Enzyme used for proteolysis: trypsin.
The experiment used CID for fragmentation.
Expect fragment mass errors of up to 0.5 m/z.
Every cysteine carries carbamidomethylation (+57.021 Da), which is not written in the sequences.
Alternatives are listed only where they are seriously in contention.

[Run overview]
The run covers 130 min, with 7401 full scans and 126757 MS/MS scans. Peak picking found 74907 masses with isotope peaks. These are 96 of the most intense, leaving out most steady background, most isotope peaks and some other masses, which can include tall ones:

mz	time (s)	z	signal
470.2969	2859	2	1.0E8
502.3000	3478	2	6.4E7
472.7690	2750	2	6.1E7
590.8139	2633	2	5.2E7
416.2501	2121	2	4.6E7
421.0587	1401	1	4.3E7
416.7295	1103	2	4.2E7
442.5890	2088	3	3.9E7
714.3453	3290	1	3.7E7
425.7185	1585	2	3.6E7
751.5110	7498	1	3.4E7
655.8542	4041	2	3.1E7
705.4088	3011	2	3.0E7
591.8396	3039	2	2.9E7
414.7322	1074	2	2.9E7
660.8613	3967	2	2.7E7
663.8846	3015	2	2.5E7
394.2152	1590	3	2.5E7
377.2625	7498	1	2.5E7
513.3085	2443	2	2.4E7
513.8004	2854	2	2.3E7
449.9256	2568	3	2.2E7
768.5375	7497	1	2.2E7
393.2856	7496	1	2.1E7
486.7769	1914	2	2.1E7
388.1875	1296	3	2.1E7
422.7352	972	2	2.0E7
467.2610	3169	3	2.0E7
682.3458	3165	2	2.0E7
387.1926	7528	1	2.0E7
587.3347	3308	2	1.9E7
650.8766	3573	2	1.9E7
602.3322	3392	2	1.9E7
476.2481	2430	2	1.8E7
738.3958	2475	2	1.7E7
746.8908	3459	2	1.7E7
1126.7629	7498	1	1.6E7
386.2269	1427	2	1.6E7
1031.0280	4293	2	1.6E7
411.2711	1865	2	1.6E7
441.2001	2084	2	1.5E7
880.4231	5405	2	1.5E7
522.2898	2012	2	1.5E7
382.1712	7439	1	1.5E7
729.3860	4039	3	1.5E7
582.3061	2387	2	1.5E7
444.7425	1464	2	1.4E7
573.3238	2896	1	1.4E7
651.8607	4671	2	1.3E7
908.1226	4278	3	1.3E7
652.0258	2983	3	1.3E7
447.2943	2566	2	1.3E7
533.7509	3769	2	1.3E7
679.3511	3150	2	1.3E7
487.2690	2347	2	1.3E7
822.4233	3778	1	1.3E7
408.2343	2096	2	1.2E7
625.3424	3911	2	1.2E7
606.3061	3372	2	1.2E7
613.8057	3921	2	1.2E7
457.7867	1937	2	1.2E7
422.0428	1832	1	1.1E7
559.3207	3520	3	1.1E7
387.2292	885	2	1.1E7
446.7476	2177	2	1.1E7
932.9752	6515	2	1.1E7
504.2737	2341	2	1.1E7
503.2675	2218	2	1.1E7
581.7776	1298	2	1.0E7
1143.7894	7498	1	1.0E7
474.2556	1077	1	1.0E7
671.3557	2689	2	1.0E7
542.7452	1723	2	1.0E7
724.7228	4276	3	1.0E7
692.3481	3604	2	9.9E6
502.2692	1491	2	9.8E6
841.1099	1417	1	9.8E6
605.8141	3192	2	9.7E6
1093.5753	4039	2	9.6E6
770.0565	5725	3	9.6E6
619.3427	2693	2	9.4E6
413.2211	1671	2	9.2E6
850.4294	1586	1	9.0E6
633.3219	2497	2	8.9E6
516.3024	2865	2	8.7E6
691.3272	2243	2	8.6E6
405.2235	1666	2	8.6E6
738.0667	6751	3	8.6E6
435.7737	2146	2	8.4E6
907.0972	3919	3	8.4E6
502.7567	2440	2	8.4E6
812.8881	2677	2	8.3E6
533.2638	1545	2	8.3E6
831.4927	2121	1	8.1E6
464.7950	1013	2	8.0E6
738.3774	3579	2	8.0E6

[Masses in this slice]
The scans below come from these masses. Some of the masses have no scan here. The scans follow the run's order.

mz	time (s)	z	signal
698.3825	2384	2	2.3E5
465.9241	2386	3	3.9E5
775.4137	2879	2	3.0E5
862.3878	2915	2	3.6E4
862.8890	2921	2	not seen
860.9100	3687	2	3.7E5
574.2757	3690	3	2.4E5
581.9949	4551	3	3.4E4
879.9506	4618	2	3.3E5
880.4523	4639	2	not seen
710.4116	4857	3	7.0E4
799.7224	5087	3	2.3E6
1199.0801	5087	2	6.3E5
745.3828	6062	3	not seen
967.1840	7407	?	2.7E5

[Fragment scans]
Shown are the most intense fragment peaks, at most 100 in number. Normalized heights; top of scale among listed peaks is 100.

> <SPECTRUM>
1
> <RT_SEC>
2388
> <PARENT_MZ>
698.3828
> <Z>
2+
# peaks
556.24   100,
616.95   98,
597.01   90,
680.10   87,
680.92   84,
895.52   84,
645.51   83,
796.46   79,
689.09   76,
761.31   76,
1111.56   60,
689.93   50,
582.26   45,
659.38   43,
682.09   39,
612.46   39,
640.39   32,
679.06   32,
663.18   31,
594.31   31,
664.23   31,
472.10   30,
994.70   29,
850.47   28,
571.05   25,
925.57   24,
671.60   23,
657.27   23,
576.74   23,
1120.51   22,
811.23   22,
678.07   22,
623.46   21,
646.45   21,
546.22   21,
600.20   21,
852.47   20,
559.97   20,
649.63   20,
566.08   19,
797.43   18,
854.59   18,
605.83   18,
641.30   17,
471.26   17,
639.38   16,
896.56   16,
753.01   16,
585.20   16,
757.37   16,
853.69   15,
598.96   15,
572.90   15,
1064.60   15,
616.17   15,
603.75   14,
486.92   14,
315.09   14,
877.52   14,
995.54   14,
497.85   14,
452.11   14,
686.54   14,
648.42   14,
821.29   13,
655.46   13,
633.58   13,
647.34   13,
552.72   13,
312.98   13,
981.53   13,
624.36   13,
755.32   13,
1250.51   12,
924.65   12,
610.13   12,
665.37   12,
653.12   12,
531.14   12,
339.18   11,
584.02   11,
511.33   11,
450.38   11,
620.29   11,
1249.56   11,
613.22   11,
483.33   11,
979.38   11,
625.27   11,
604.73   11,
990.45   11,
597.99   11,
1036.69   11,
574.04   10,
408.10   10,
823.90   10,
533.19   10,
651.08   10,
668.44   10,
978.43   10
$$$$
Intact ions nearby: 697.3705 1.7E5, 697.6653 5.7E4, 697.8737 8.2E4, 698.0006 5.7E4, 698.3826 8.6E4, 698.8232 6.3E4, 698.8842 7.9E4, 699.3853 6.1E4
Fragment annotation: y5 = 546.22, y6 +L = 659.38, y7 +H = 796.46, y8 +V = 895.52, y9 +V = 994.70, y9^2 = 497.85, y12^2 +ASA = 612.46, b7 = 600.20, b9 +HL = 850.47, b10 +Q = 978.43, b13 +SAI = 1249.56, y8-H2O = 877.52, b7-H2O = 582.26, p-H2O^2 = 689.09, y7 13C = 797.43, y8 13C = 896.56, y9 13C = 995.54
Interpretation: GDASAVVHLQSAIK
Probability correct: 99%

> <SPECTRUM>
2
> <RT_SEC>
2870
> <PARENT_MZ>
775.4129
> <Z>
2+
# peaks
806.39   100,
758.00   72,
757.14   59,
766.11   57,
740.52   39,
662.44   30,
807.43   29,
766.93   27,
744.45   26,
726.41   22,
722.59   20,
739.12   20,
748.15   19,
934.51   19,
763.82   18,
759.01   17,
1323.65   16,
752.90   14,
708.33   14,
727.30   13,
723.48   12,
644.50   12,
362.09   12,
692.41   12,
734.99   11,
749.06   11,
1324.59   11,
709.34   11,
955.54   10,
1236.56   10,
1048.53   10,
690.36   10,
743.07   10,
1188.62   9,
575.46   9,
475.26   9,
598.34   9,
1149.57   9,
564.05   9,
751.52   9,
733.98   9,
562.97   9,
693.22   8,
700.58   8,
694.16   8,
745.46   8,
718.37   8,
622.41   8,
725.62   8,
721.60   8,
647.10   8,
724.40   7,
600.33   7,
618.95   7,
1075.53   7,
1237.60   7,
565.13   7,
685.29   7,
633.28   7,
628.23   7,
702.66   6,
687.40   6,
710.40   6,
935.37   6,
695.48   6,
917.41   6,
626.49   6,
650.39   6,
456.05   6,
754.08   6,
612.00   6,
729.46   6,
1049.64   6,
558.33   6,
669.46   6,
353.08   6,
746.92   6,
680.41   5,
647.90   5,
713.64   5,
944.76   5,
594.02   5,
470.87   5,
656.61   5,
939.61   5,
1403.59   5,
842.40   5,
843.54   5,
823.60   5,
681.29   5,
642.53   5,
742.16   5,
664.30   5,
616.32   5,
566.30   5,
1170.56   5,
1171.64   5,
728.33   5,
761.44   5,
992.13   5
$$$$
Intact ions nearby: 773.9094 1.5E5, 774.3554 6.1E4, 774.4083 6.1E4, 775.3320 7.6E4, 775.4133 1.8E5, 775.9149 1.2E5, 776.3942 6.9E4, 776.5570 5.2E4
Fragment annotation: y3 +SQK = 362.09, y4 +L = 475.26, y5 +F = 622.41, y6 +S = 709.34, y7 +P = 806.39, y8 +Q = 934.51, y9 +N = 1048.53, y10 +T = 1149.57, y10^2 = 575.46, y11 +S = 1236.56, y11^2 = 618.95, y12 +S = 1323.65, y12^2 = 662.44, b6 = 616.32, b7 +Q = 744.45, b10 +PSF = 1075.53, b11 +L = 1188.62, y6-NH3 = 692.41, y8-NH3 = 917.41, b6-H2O = 598.34, b7-H2O = 726.41, b11-H2O = 1170.56, p-H2O^2 = 766.11, y6 13C = 710.40, b7-H2O 13C = 727.30, b7 13C = 745.46, y7 13C = 807.43, y8 13C = 935.37, y9 13C = 1049.64, y11 13C = 1237.60, y12 13C = 1324.59
Interpretation: LLSSTNQPSFLSQK
Probability correct: 99%

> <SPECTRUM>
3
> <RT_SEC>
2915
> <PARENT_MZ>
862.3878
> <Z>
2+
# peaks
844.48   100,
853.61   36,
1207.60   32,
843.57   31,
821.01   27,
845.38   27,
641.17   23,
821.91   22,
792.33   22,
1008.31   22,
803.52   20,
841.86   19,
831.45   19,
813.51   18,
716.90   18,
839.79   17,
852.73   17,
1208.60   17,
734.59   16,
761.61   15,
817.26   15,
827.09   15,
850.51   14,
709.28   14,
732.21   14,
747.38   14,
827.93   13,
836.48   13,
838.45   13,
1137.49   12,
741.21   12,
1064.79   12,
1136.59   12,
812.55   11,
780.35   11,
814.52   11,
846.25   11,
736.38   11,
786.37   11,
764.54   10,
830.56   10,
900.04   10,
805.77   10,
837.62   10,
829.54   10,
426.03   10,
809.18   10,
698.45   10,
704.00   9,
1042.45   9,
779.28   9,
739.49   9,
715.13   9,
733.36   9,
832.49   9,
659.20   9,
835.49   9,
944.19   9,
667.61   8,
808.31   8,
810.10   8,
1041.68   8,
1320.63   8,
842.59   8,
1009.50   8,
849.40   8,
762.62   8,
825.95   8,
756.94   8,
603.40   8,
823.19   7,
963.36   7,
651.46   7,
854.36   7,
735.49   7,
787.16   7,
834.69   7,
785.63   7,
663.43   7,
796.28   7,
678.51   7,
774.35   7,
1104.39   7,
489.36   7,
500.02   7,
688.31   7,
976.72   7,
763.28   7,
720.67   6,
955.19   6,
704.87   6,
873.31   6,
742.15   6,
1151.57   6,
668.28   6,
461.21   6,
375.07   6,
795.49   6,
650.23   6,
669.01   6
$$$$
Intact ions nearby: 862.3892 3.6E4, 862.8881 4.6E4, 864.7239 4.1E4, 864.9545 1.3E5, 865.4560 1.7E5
Fragment annotation: y3 +SLR = 375.07, y4 +N = 489.36, y5 +N = 603.40, y6 +E = 732.21, y8 +FE = 1008.31, y9 +Q = 1136.59, y10 +A = 1207.60, y11 +I = 1320.63, b4-NH3 = 500.02, b9-NH3 = 1104.39, a6 = 688.31, p-H2O^2 = 853.61, y8 13C = 1009.50, y10 13C = 1208.60
Interpretation: NECIAQFEENNSLR
Probability correct: 99%

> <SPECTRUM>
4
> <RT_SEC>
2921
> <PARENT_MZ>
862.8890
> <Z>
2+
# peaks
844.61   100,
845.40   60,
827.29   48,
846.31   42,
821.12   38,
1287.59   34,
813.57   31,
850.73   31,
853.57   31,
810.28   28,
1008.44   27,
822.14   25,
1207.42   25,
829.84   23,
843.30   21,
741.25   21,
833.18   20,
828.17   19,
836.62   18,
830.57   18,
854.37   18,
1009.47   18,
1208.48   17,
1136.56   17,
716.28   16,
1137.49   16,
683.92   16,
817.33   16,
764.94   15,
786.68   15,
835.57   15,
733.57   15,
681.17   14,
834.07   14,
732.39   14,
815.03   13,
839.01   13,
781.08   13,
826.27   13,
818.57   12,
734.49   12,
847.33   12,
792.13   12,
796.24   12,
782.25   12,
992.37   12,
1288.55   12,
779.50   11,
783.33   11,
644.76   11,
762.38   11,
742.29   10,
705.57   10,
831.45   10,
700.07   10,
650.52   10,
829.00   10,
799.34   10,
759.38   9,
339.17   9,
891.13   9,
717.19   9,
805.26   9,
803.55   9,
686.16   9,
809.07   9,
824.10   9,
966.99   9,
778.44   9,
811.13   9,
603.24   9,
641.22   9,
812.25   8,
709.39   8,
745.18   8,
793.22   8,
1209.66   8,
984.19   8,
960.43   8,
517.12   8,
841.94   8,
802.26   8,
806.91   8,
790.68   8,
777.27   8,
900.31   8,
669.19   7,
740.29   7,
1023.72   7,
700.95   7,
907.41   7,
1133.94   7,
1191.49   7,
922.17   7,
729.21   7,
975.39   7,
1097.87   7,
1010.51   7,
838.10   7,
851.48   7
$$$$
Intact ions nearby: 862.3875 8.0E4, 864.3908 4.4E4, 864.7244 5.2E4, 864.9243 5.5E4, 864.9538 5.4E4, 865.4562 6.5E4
Fragment annotation: y5 = 603.24, y6 +E = 732.39, y8 +FE = 1008.44, y9 +Q = 1136.56, y10 +A = 1207.42, b4 = 517.12, b6 +AQ = 716.28, b8 +FE = 992.37, b8-NH3 = 975.39, p-H2O^2 = 853.57, b6 13C = 717.19, y8 13C = 1009.47, y10 13C = 1208.48
Interpretation: NECIAQFEENNSLR picked at isotope +1
Probability correct: 99%

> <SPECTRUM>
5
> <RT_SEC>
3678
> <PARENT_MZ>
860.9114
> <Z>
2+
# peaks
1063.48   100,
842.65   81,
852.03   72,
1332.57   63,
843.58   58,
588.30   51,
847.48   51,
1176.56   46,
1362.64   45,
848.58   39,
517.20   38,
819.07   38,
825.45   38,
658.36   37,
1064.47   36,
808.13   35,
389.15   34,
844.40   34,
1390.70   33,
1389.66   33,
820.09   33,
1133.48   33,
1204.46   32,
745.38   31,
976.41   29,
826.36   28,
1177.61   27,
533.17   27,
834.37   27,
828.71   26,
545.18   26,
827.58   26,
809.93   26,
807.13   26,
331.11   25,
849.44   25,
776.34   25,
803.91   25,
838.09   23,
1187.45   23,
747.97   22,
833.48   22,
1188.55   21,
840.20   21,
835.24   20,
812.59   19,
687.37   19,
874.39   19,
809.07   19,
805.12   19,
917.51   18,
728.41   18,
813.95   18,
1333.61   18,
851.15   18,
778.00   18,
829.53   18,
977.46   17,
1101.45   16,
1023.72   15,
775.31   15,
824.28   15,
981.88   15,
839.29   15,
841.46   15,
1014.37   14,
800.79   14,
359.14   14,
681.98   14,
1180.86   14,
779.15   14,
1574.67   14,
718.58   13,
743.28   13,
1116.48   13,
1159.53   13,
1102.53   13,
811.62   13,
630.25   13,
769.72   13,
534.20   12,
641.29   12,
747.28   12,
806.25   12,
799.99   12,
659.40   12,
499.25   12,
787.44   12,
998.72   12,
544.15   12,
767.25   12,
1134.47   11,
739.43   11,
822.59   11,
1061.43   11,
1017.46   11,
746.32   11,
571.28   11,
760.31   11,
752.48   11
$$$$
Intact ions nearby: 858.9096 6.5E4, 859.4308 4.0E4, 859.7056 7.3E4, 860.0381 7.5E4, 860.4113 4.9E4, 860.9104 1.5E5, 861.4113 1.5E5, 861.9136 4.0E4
Fragment annotation: y3 +NQK = 389.15, y4 +Q = 517.20, y5 +A = 588.30, y6 +V = 687.37, y7 +C = 847.48, y8 +E = 976.41, y9 +S = 1063.48, y10 +I = 1176.56, y11 +W = 1362.64, y11^2 = 681.98, y13^2 +LM = 803.91, b3 +NLM = 359.14, b4 +W = 545.18, b5 +I = 658.36, b6 +S = 745.38, b7 +E = 874.39, b9 +CV = 1133.48, b10 +A = 1204.46, b11 +Q = 1332.57, b13 +NQ = 1574.67, y4-H2O = 499.25, y5-NH3 = 571.28, y10-NH3 = 1159.53, b5-NH3 = 641.29, b6-NH3 = 728.41, b8-NH3 = 1017.46, b9-NH3 = 1116.48, a3 = 331.11, a5 = 630.25, p-H2O^2 = 852.03, b5 13C = 659.40, b6 13C = 746.32, y8 13C = 977.46, y9 13C = 1064.47, b9 13C = 1134.47, y10 13C = 1177.61, b11 13C = 1333.61
Interpretation: NLMWISECVAQNQK
Probability correct: 99%

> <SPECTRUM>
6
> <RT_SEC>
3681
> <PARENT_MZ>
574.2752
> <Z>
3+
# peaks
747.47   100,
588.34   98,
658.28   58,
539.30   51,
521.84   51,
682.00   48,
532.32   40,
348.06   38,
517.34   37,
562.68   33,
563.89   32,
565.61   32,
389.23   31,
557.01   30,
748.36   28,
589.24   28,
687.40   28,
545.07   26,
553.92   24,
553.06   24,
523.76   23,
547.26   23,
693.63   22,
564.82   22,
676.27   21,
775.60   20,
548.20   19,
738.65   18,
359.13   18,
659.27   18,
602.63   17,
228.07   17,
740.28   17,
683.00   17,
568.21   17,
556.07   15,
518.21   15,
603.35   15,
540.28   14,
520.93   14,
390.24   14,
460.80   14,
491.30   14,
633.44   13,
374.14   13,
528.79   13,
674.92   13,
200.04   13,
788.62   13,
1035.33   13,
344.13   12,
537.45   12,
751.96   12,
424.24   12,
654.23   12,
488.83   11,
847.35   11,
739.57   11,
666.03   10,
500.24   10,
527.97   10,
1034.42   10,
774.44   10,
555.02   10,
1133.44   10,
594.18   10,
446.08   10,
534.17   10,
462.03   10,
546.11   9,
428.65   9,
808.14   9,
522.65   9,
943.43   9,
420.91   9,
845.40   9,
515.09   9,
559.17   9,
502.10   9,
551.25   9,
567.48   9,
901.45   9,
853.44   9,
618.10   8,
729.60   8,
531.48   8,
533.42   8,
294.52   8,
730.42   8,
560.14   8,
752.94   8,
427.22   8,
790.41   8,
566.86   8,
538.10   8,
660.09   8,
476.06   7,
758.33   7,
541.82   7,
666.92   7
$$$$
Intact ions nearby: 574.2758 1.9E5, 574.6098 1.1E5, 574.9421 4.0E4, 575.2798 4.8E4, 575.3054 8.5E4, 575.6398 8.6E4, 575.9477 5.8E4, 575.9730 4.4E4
Same neutral mass as scan 5, at another charge and at about the same time. The peaks in common include that scan's b5, b9, y3, y4, y5, y6, y7 and y11^2.
Fragment annotation: y3 +NQK = 389.23, y4 +Q = 517.34, y5 +A = 588.34, y6 +V = 687.40, y7 +C = 847.35, y7^2 = 424.24, y8^2 +E = 488.83, y9^2 +S = 532.32, y11^2 +WI = 682.00, y12^2 +M = 747.47, b2 +NL = 228.07, b3 +M = 359.13, b5 +WI = 658.28, b8 +SEC = 1034.42, b9 +V = 1133.44, b9^2 = 567.48, y4-NH3 = 500.24, y4 13C = 518.21, y5 13C = 589.24, b5 13C = 659.27
Interpretation: NLMWISECVAQNQK
Probability correct: 99%

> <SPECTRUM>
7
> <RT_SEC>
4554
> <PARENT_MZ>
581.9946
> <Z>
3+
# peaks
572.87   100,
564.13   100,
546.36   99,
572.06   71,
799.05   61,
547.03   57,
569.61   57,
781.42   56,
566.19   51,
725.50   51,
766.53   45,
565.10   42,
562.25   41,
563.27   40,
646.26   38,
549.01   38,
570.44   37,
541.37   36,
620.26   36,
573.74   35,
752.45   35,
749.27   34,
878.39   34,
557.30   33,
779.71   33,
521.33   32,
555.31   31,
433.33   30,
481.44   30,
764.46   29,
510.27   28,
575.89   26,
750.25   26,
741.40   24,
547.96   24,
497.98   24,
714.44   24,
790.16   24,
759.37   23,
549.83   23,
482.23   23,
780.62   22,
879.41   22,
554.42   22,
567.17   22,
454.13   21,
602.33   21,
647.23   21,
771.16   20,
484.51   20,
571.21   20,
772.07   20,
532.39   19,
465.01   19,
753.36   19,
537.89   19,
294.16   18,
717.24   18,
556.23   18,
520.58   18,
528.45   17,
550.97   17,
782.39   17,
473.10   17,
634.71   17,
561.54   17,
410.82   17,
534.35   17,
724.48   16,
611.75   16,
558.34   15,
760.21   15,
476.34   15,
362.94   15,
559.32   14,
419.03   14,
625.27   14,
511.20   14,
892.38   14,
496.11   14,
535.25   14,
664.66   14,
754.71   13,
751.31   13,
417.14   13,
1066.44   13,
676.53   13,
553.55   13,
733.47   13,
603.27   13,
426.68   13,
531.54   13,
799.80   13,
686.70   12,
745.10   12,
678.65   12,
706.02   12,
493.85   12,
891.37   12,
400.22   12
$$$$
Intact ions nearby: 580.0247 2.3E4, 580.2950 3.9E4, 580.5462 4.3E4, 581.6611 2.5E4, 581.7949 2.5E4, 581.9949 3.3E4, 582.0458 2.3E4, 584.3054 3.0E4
Fragment annotation: y2 +FK = 294.16, y4 +NI = 521.33, y5 +V = 620.26, y6 +E = 749.27, y7 +E = 878.39, y8^2 +I = 496.11, b8 = 752.45, b9^2 +I = 433.33, b10^2 +E = 497.98, b11^2 +E = 562.25, b12^2 +V = 611.75, b14^2 +NI = 725.50, b15^2 +F = 799.05, b8 13C = 753.36, y7 13C = 879.41
Interpretation: VGVNTIPAIEEVNIFK picked at isotope +1
Probability correct: 85%

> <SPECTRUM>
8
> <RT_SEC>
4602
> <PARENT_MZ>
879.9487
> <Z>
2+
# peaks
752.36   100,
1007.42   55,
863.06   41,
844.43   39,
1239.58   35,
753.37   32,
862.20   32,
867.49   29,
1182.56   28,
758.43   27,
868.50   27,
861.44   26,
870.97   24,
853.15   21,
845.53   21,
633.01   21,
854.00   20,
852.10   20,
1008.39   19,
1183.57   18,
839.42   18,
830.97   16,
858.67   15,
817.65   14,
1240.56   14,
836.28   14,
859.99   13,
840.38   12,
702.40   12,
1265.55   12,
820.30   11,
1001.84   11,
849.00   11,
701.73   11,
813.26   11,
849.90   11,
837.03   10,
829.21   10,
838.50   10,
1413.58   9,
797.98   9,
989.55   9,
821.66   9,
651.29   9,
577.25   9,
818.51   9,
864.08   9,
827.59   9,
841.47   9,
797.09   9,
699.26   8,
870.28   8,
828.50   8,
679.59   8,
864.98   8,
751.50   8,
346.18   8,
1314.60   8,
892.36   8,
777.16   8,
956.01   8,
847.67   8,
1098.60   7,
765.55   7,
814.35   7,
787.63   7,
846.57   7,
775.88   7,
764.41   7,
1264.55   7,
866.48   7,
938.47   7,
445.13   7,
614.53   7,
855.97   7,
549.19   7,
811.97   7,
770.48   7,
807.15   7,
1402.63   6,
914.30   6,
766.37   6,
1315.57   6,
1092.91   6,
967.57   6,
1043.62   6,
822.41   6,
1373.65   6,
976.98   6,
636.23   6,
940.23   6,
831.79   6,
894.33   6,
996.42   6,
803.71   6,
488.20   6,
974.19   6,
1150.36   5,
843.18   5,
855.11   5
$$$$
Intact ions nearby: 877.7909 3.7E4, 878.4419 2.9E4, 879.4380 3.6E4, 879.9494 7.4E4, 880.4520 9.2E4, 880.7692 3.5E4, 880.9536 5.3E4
Fragment annotation: y3 +GNR = 346.18, y4 +V = 445.13, y7 +PPI = 752.36, y8 +D = 867.49, y9 +A = 938.47, y11 +PF = 1182.56, y12 +G = 1239.58, y13 +Y = 1402.63, y14^2 +L = 758.43, b5 = 577.25, b8 +PFA = 892.36, b9 +D = 1007.42, b12 +PPI = 1314.60, b13 +V = 1413.58, a5 = 549.19, p-H2O^2 = 870.97, y7 13C = 753.37, b9 13C = 1008.39, y11 13C = 1183.57, y12 13C = 1240.56, b12 13C = 1315.57
Interpretation: GWLYGPFADPPIVGNR
Probability correct: 99%

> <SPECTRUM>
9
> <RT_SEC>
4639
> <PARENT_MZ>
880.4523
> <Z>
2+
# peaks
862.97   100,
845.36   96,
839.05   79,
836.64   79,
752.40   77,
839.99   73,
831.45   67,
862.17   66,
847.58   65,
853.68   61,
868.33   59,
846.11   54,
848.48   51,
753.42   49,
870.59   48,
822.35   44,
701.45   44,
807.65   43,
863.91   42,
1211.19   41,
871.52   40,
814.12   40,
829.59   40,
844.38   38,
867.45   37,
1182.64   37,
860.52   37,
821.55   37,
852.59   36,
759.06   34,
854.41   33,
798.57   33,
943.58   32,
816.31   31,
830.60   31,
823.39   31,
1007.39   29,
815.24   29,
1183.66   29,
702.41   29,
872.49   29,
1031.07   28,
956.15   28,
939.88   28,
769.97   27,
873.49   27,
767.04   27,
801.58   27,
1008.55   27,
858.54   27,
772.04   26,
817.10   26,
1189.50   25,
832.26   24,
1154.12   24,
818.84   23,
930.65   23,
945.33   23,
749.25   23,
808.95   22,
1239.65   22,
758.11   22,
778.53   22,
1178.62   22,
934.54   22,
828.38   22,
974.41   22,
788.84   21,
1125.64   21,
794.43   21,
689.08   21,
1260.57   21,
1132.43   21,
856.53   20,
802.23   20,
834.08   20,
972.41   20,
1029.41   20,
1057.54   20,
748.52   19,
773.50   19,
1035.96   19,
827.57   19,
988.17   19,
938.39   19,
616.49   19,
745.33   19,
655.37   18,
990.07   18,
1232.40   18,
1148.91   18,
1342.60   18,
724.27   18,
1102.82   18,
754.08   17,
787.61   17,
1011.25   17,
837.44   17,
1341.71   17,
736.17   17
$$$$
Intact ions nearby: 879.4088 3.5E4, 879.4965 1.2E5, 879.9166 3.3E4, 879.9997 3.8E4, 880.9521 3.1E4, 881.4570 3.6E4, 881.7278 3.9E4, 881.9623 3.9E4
Fragment annotation: y6 = 655.37, y7 +P = 752.40, y8 +D = 867.45, y9 +A = 938.39, y11 +PF = 1182.64, y12 +G = 1239.65, b7 = 821.55, b9 +AD = 1007.39, y11 13C = 1183.66
Interpretation: GWLYGPFADPPIVGNR picked at isotope +1
Probability correct: 65%

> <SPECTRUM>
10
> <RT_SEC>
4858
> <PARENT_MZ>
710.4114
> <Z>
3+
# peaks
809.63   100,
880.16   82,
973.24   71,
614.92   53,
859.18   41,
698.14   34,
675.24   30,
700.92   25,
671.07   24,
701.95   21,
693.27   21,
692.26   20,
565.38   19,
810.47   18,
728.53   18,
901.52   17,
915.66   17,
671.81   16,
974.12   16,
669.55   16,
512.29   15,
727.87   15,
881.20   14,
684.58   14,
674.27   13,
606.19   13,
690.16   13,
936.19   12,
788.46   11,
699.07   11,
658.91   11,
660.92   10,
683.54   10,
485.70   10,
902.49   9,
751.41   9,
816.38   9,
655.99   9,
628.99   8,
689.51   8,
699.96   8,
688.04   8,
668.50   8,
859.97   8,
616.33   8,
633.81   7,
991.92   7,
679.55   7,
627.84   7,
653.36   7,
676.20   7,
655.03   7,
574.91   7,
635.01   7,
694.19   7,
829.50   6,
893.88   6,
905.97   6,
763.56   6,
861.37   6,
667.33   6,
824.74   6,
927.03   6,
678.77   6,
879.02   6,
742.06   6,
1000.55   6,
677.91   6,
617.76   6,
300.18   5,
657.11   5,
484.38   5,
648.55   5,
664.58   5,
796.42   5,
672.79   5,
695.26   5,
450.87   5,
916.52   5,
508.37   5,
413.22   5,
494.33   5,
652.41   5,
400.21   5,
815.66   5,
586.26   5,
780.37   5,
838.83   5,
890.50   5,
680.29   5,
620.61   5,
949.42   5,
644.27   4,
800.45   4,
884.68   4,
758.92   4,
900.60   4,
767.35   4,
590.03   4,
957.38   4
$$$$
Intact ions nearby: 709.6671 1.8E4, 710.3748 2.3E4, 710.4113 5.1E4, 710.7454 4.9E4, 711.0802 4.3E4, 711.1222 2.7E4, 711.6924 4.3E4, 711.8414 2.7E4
Fragment annotation: y8 = 900.60, y10^2 +ND = 565.38, y11^2 +V = 614.92, y12^2 +L = 671.81, y13^2 +L = 727.87, y14^2 +Y = 809.63, y15^2 +V = 859.18, y16^2 +L = 915.66, y17^2 +D = 973.24, b3 +ALD = 300.18, b4 +L = 413.22, b5 +V = 512.29, b6 +Y = 675.24, b7 +L = 788.46, b8 +L = 901.52, b9 +V = 1000.55, b6 13C = 676.20, b8 13C = 902.49
Interpretation: ALDLVYLLVNDTNVKPLTK
Probability correct: 99%

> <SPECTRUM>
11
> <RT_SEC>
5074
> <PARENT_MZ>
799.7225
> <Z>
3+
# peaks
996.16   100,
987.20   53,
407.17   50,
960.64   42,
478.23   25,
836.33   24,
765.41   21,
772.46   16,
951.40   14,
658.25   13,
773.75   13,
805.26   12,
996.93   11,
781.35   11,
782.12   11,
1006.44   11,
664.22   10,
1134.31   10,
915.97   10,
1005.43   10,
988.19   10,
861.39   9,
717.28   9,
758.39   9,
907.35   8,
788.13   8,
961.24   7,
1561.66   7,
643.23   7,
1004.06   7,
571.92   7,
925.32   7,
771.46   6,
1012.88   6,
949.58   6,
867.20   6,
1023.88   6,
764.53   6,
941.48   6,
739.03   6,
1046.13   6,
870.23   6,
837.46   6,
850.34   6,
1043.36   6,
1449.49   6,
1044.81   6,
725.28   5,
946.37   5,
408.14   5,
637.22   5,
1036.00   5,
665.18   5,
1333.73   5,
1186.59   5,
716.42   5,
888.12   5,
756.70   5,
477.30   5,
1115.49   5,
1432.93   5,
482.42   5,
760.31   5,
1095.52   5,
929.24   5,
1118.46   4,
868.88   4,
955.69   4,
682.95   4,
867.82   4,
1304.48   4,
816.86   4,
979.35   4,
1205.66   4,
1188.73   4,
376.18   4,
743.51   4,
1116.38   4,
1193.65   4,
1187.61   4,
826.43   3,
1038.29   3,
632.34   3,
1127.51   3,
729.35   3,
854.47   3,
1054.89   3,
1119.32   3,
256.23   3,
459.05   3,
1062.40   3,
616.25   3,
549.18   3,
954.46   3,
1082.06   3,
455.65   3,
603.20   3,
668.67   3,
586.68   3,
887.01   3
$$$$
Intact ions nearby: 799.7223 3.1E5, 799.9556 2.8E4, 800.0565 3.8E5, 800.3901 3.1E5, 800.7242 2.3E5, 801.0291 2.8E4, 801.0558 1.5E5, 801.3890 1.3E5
Fragment annotation: y3 +PYK = 407.17, y4 +A = 478.23, y5 +A = 549.18, y6 +D = 664.22, y7 +T = 765.41, y8 +A = 836.33, y9 +L = 949.58, b6 = 658.25, b7 +F = 805.26, b9 +TV = 1005.43, b13 = 1561.66, b13^2 = 781.35, b14^2 +A = 816.86, b17^2 +TDA = 960.64, b18^2 +A = 996.16, y15-H2O^2 = 861.39, b13-H2O^2 = 772.46, b16-H2O^2 = 915.97, b17-H2O^2 = 951.40, b18-H2O^2 = 987.20, y3 13C = 408.14, y6 13C = 665.18, y8 13C = 837.46
Interpretation: GCAQQLFTVEQWLATDAAPYK
Probability correct: 99%

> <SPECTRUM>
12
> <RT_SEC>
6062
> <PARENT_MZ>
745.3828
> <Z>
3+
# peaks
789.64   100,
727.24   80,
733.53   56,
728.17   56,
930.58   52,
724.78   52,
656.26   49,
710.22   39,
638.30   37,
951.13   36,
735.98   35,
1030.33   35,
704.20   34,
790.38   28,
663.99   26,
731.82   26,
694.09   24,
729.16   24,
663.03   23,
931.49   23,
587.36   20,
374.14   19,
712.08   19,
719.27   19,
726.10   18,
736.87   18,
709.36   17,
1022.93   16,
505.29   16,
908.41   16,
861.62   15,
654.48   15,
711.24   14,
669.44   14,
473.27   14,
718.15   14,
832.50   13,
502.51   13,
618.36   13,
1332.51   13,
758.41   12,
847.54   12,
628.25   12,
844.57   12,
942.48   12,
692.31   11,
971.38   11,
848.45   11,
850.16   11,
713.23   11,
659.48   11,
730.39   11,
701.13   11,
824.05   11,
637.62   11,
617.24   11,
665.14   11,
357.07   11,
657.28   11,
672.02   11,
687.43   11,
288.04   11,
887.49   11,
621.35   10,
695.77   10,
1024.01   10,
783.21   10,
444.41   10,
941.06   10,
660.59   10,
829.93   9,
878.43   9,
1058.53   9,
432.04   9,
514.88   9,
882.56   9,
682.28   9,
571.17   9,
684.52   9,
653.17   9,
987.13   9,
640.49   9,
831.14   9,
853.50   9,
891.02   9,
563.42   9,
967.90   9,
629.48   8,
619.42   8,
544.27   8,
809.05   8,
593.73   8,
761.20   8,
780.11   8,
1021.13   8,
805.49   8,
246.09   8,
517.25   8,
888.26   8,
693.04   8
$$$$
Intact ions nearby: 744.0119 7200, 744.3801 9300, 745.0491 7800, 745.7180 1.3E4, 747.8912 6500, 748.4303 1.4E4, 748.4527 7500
Fragment annotation: y3 +QAR = 374.14, y4 +V = 473.27, y5 +N = 587.36, y6 +M = 718.15, y7 +E = 847.54, y11^2 = 684.52, y13^2 +PL = 789.64, y16^2 +PLI = 951.13, y18^2 +GS = 1022.93, b7 = 656.26, b13^2 = 694.09, b14^2 +E = 758.41, b15^2 +M = 824.05, b17^2 +NV = 930.58, b19^2 +QA = 1030.33, b7-H2O = 638.30, b7 13C = 657.28
Interpretation: STGSPLIPLLEFMEMNVQAR picked at isotope +1
Probability correct: 99%

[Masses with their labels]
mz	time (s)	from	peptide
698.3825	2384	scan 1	GDASAVVHLQSAIK
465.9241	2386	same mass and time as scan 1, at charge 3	GDASAVVHLQSAIK
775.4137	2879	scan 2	LLSSTNQPSFLSQK
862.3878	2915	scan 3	NECIAQFEENNSLR
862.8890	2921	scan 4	NECIAQFEENNSLR picked at isotope +1
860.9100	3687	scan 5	NLMWISECVAQNQK
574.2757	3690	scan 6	NLMWISECVAQNQK
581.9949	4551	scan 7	VGVNTIPAIEEVNIFK picked at isotope +1
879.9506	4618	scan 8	GWLYGPFADPPIVGNR
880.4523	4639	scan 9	GWLYGPFADPPIVGNR picked at isotope +1 (uncertain)
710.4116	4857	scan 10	ALDLVYLLVNDTNVKPLTK
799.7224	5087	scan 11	GCAQQLFTVEQWLATDAAPYK
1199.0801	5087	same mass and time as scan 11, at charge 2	GCAQQLFTVEQWLATDAAPYK
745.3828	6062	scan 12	STGSPLIPLLEFMEMNVQAR picked at isotope +1
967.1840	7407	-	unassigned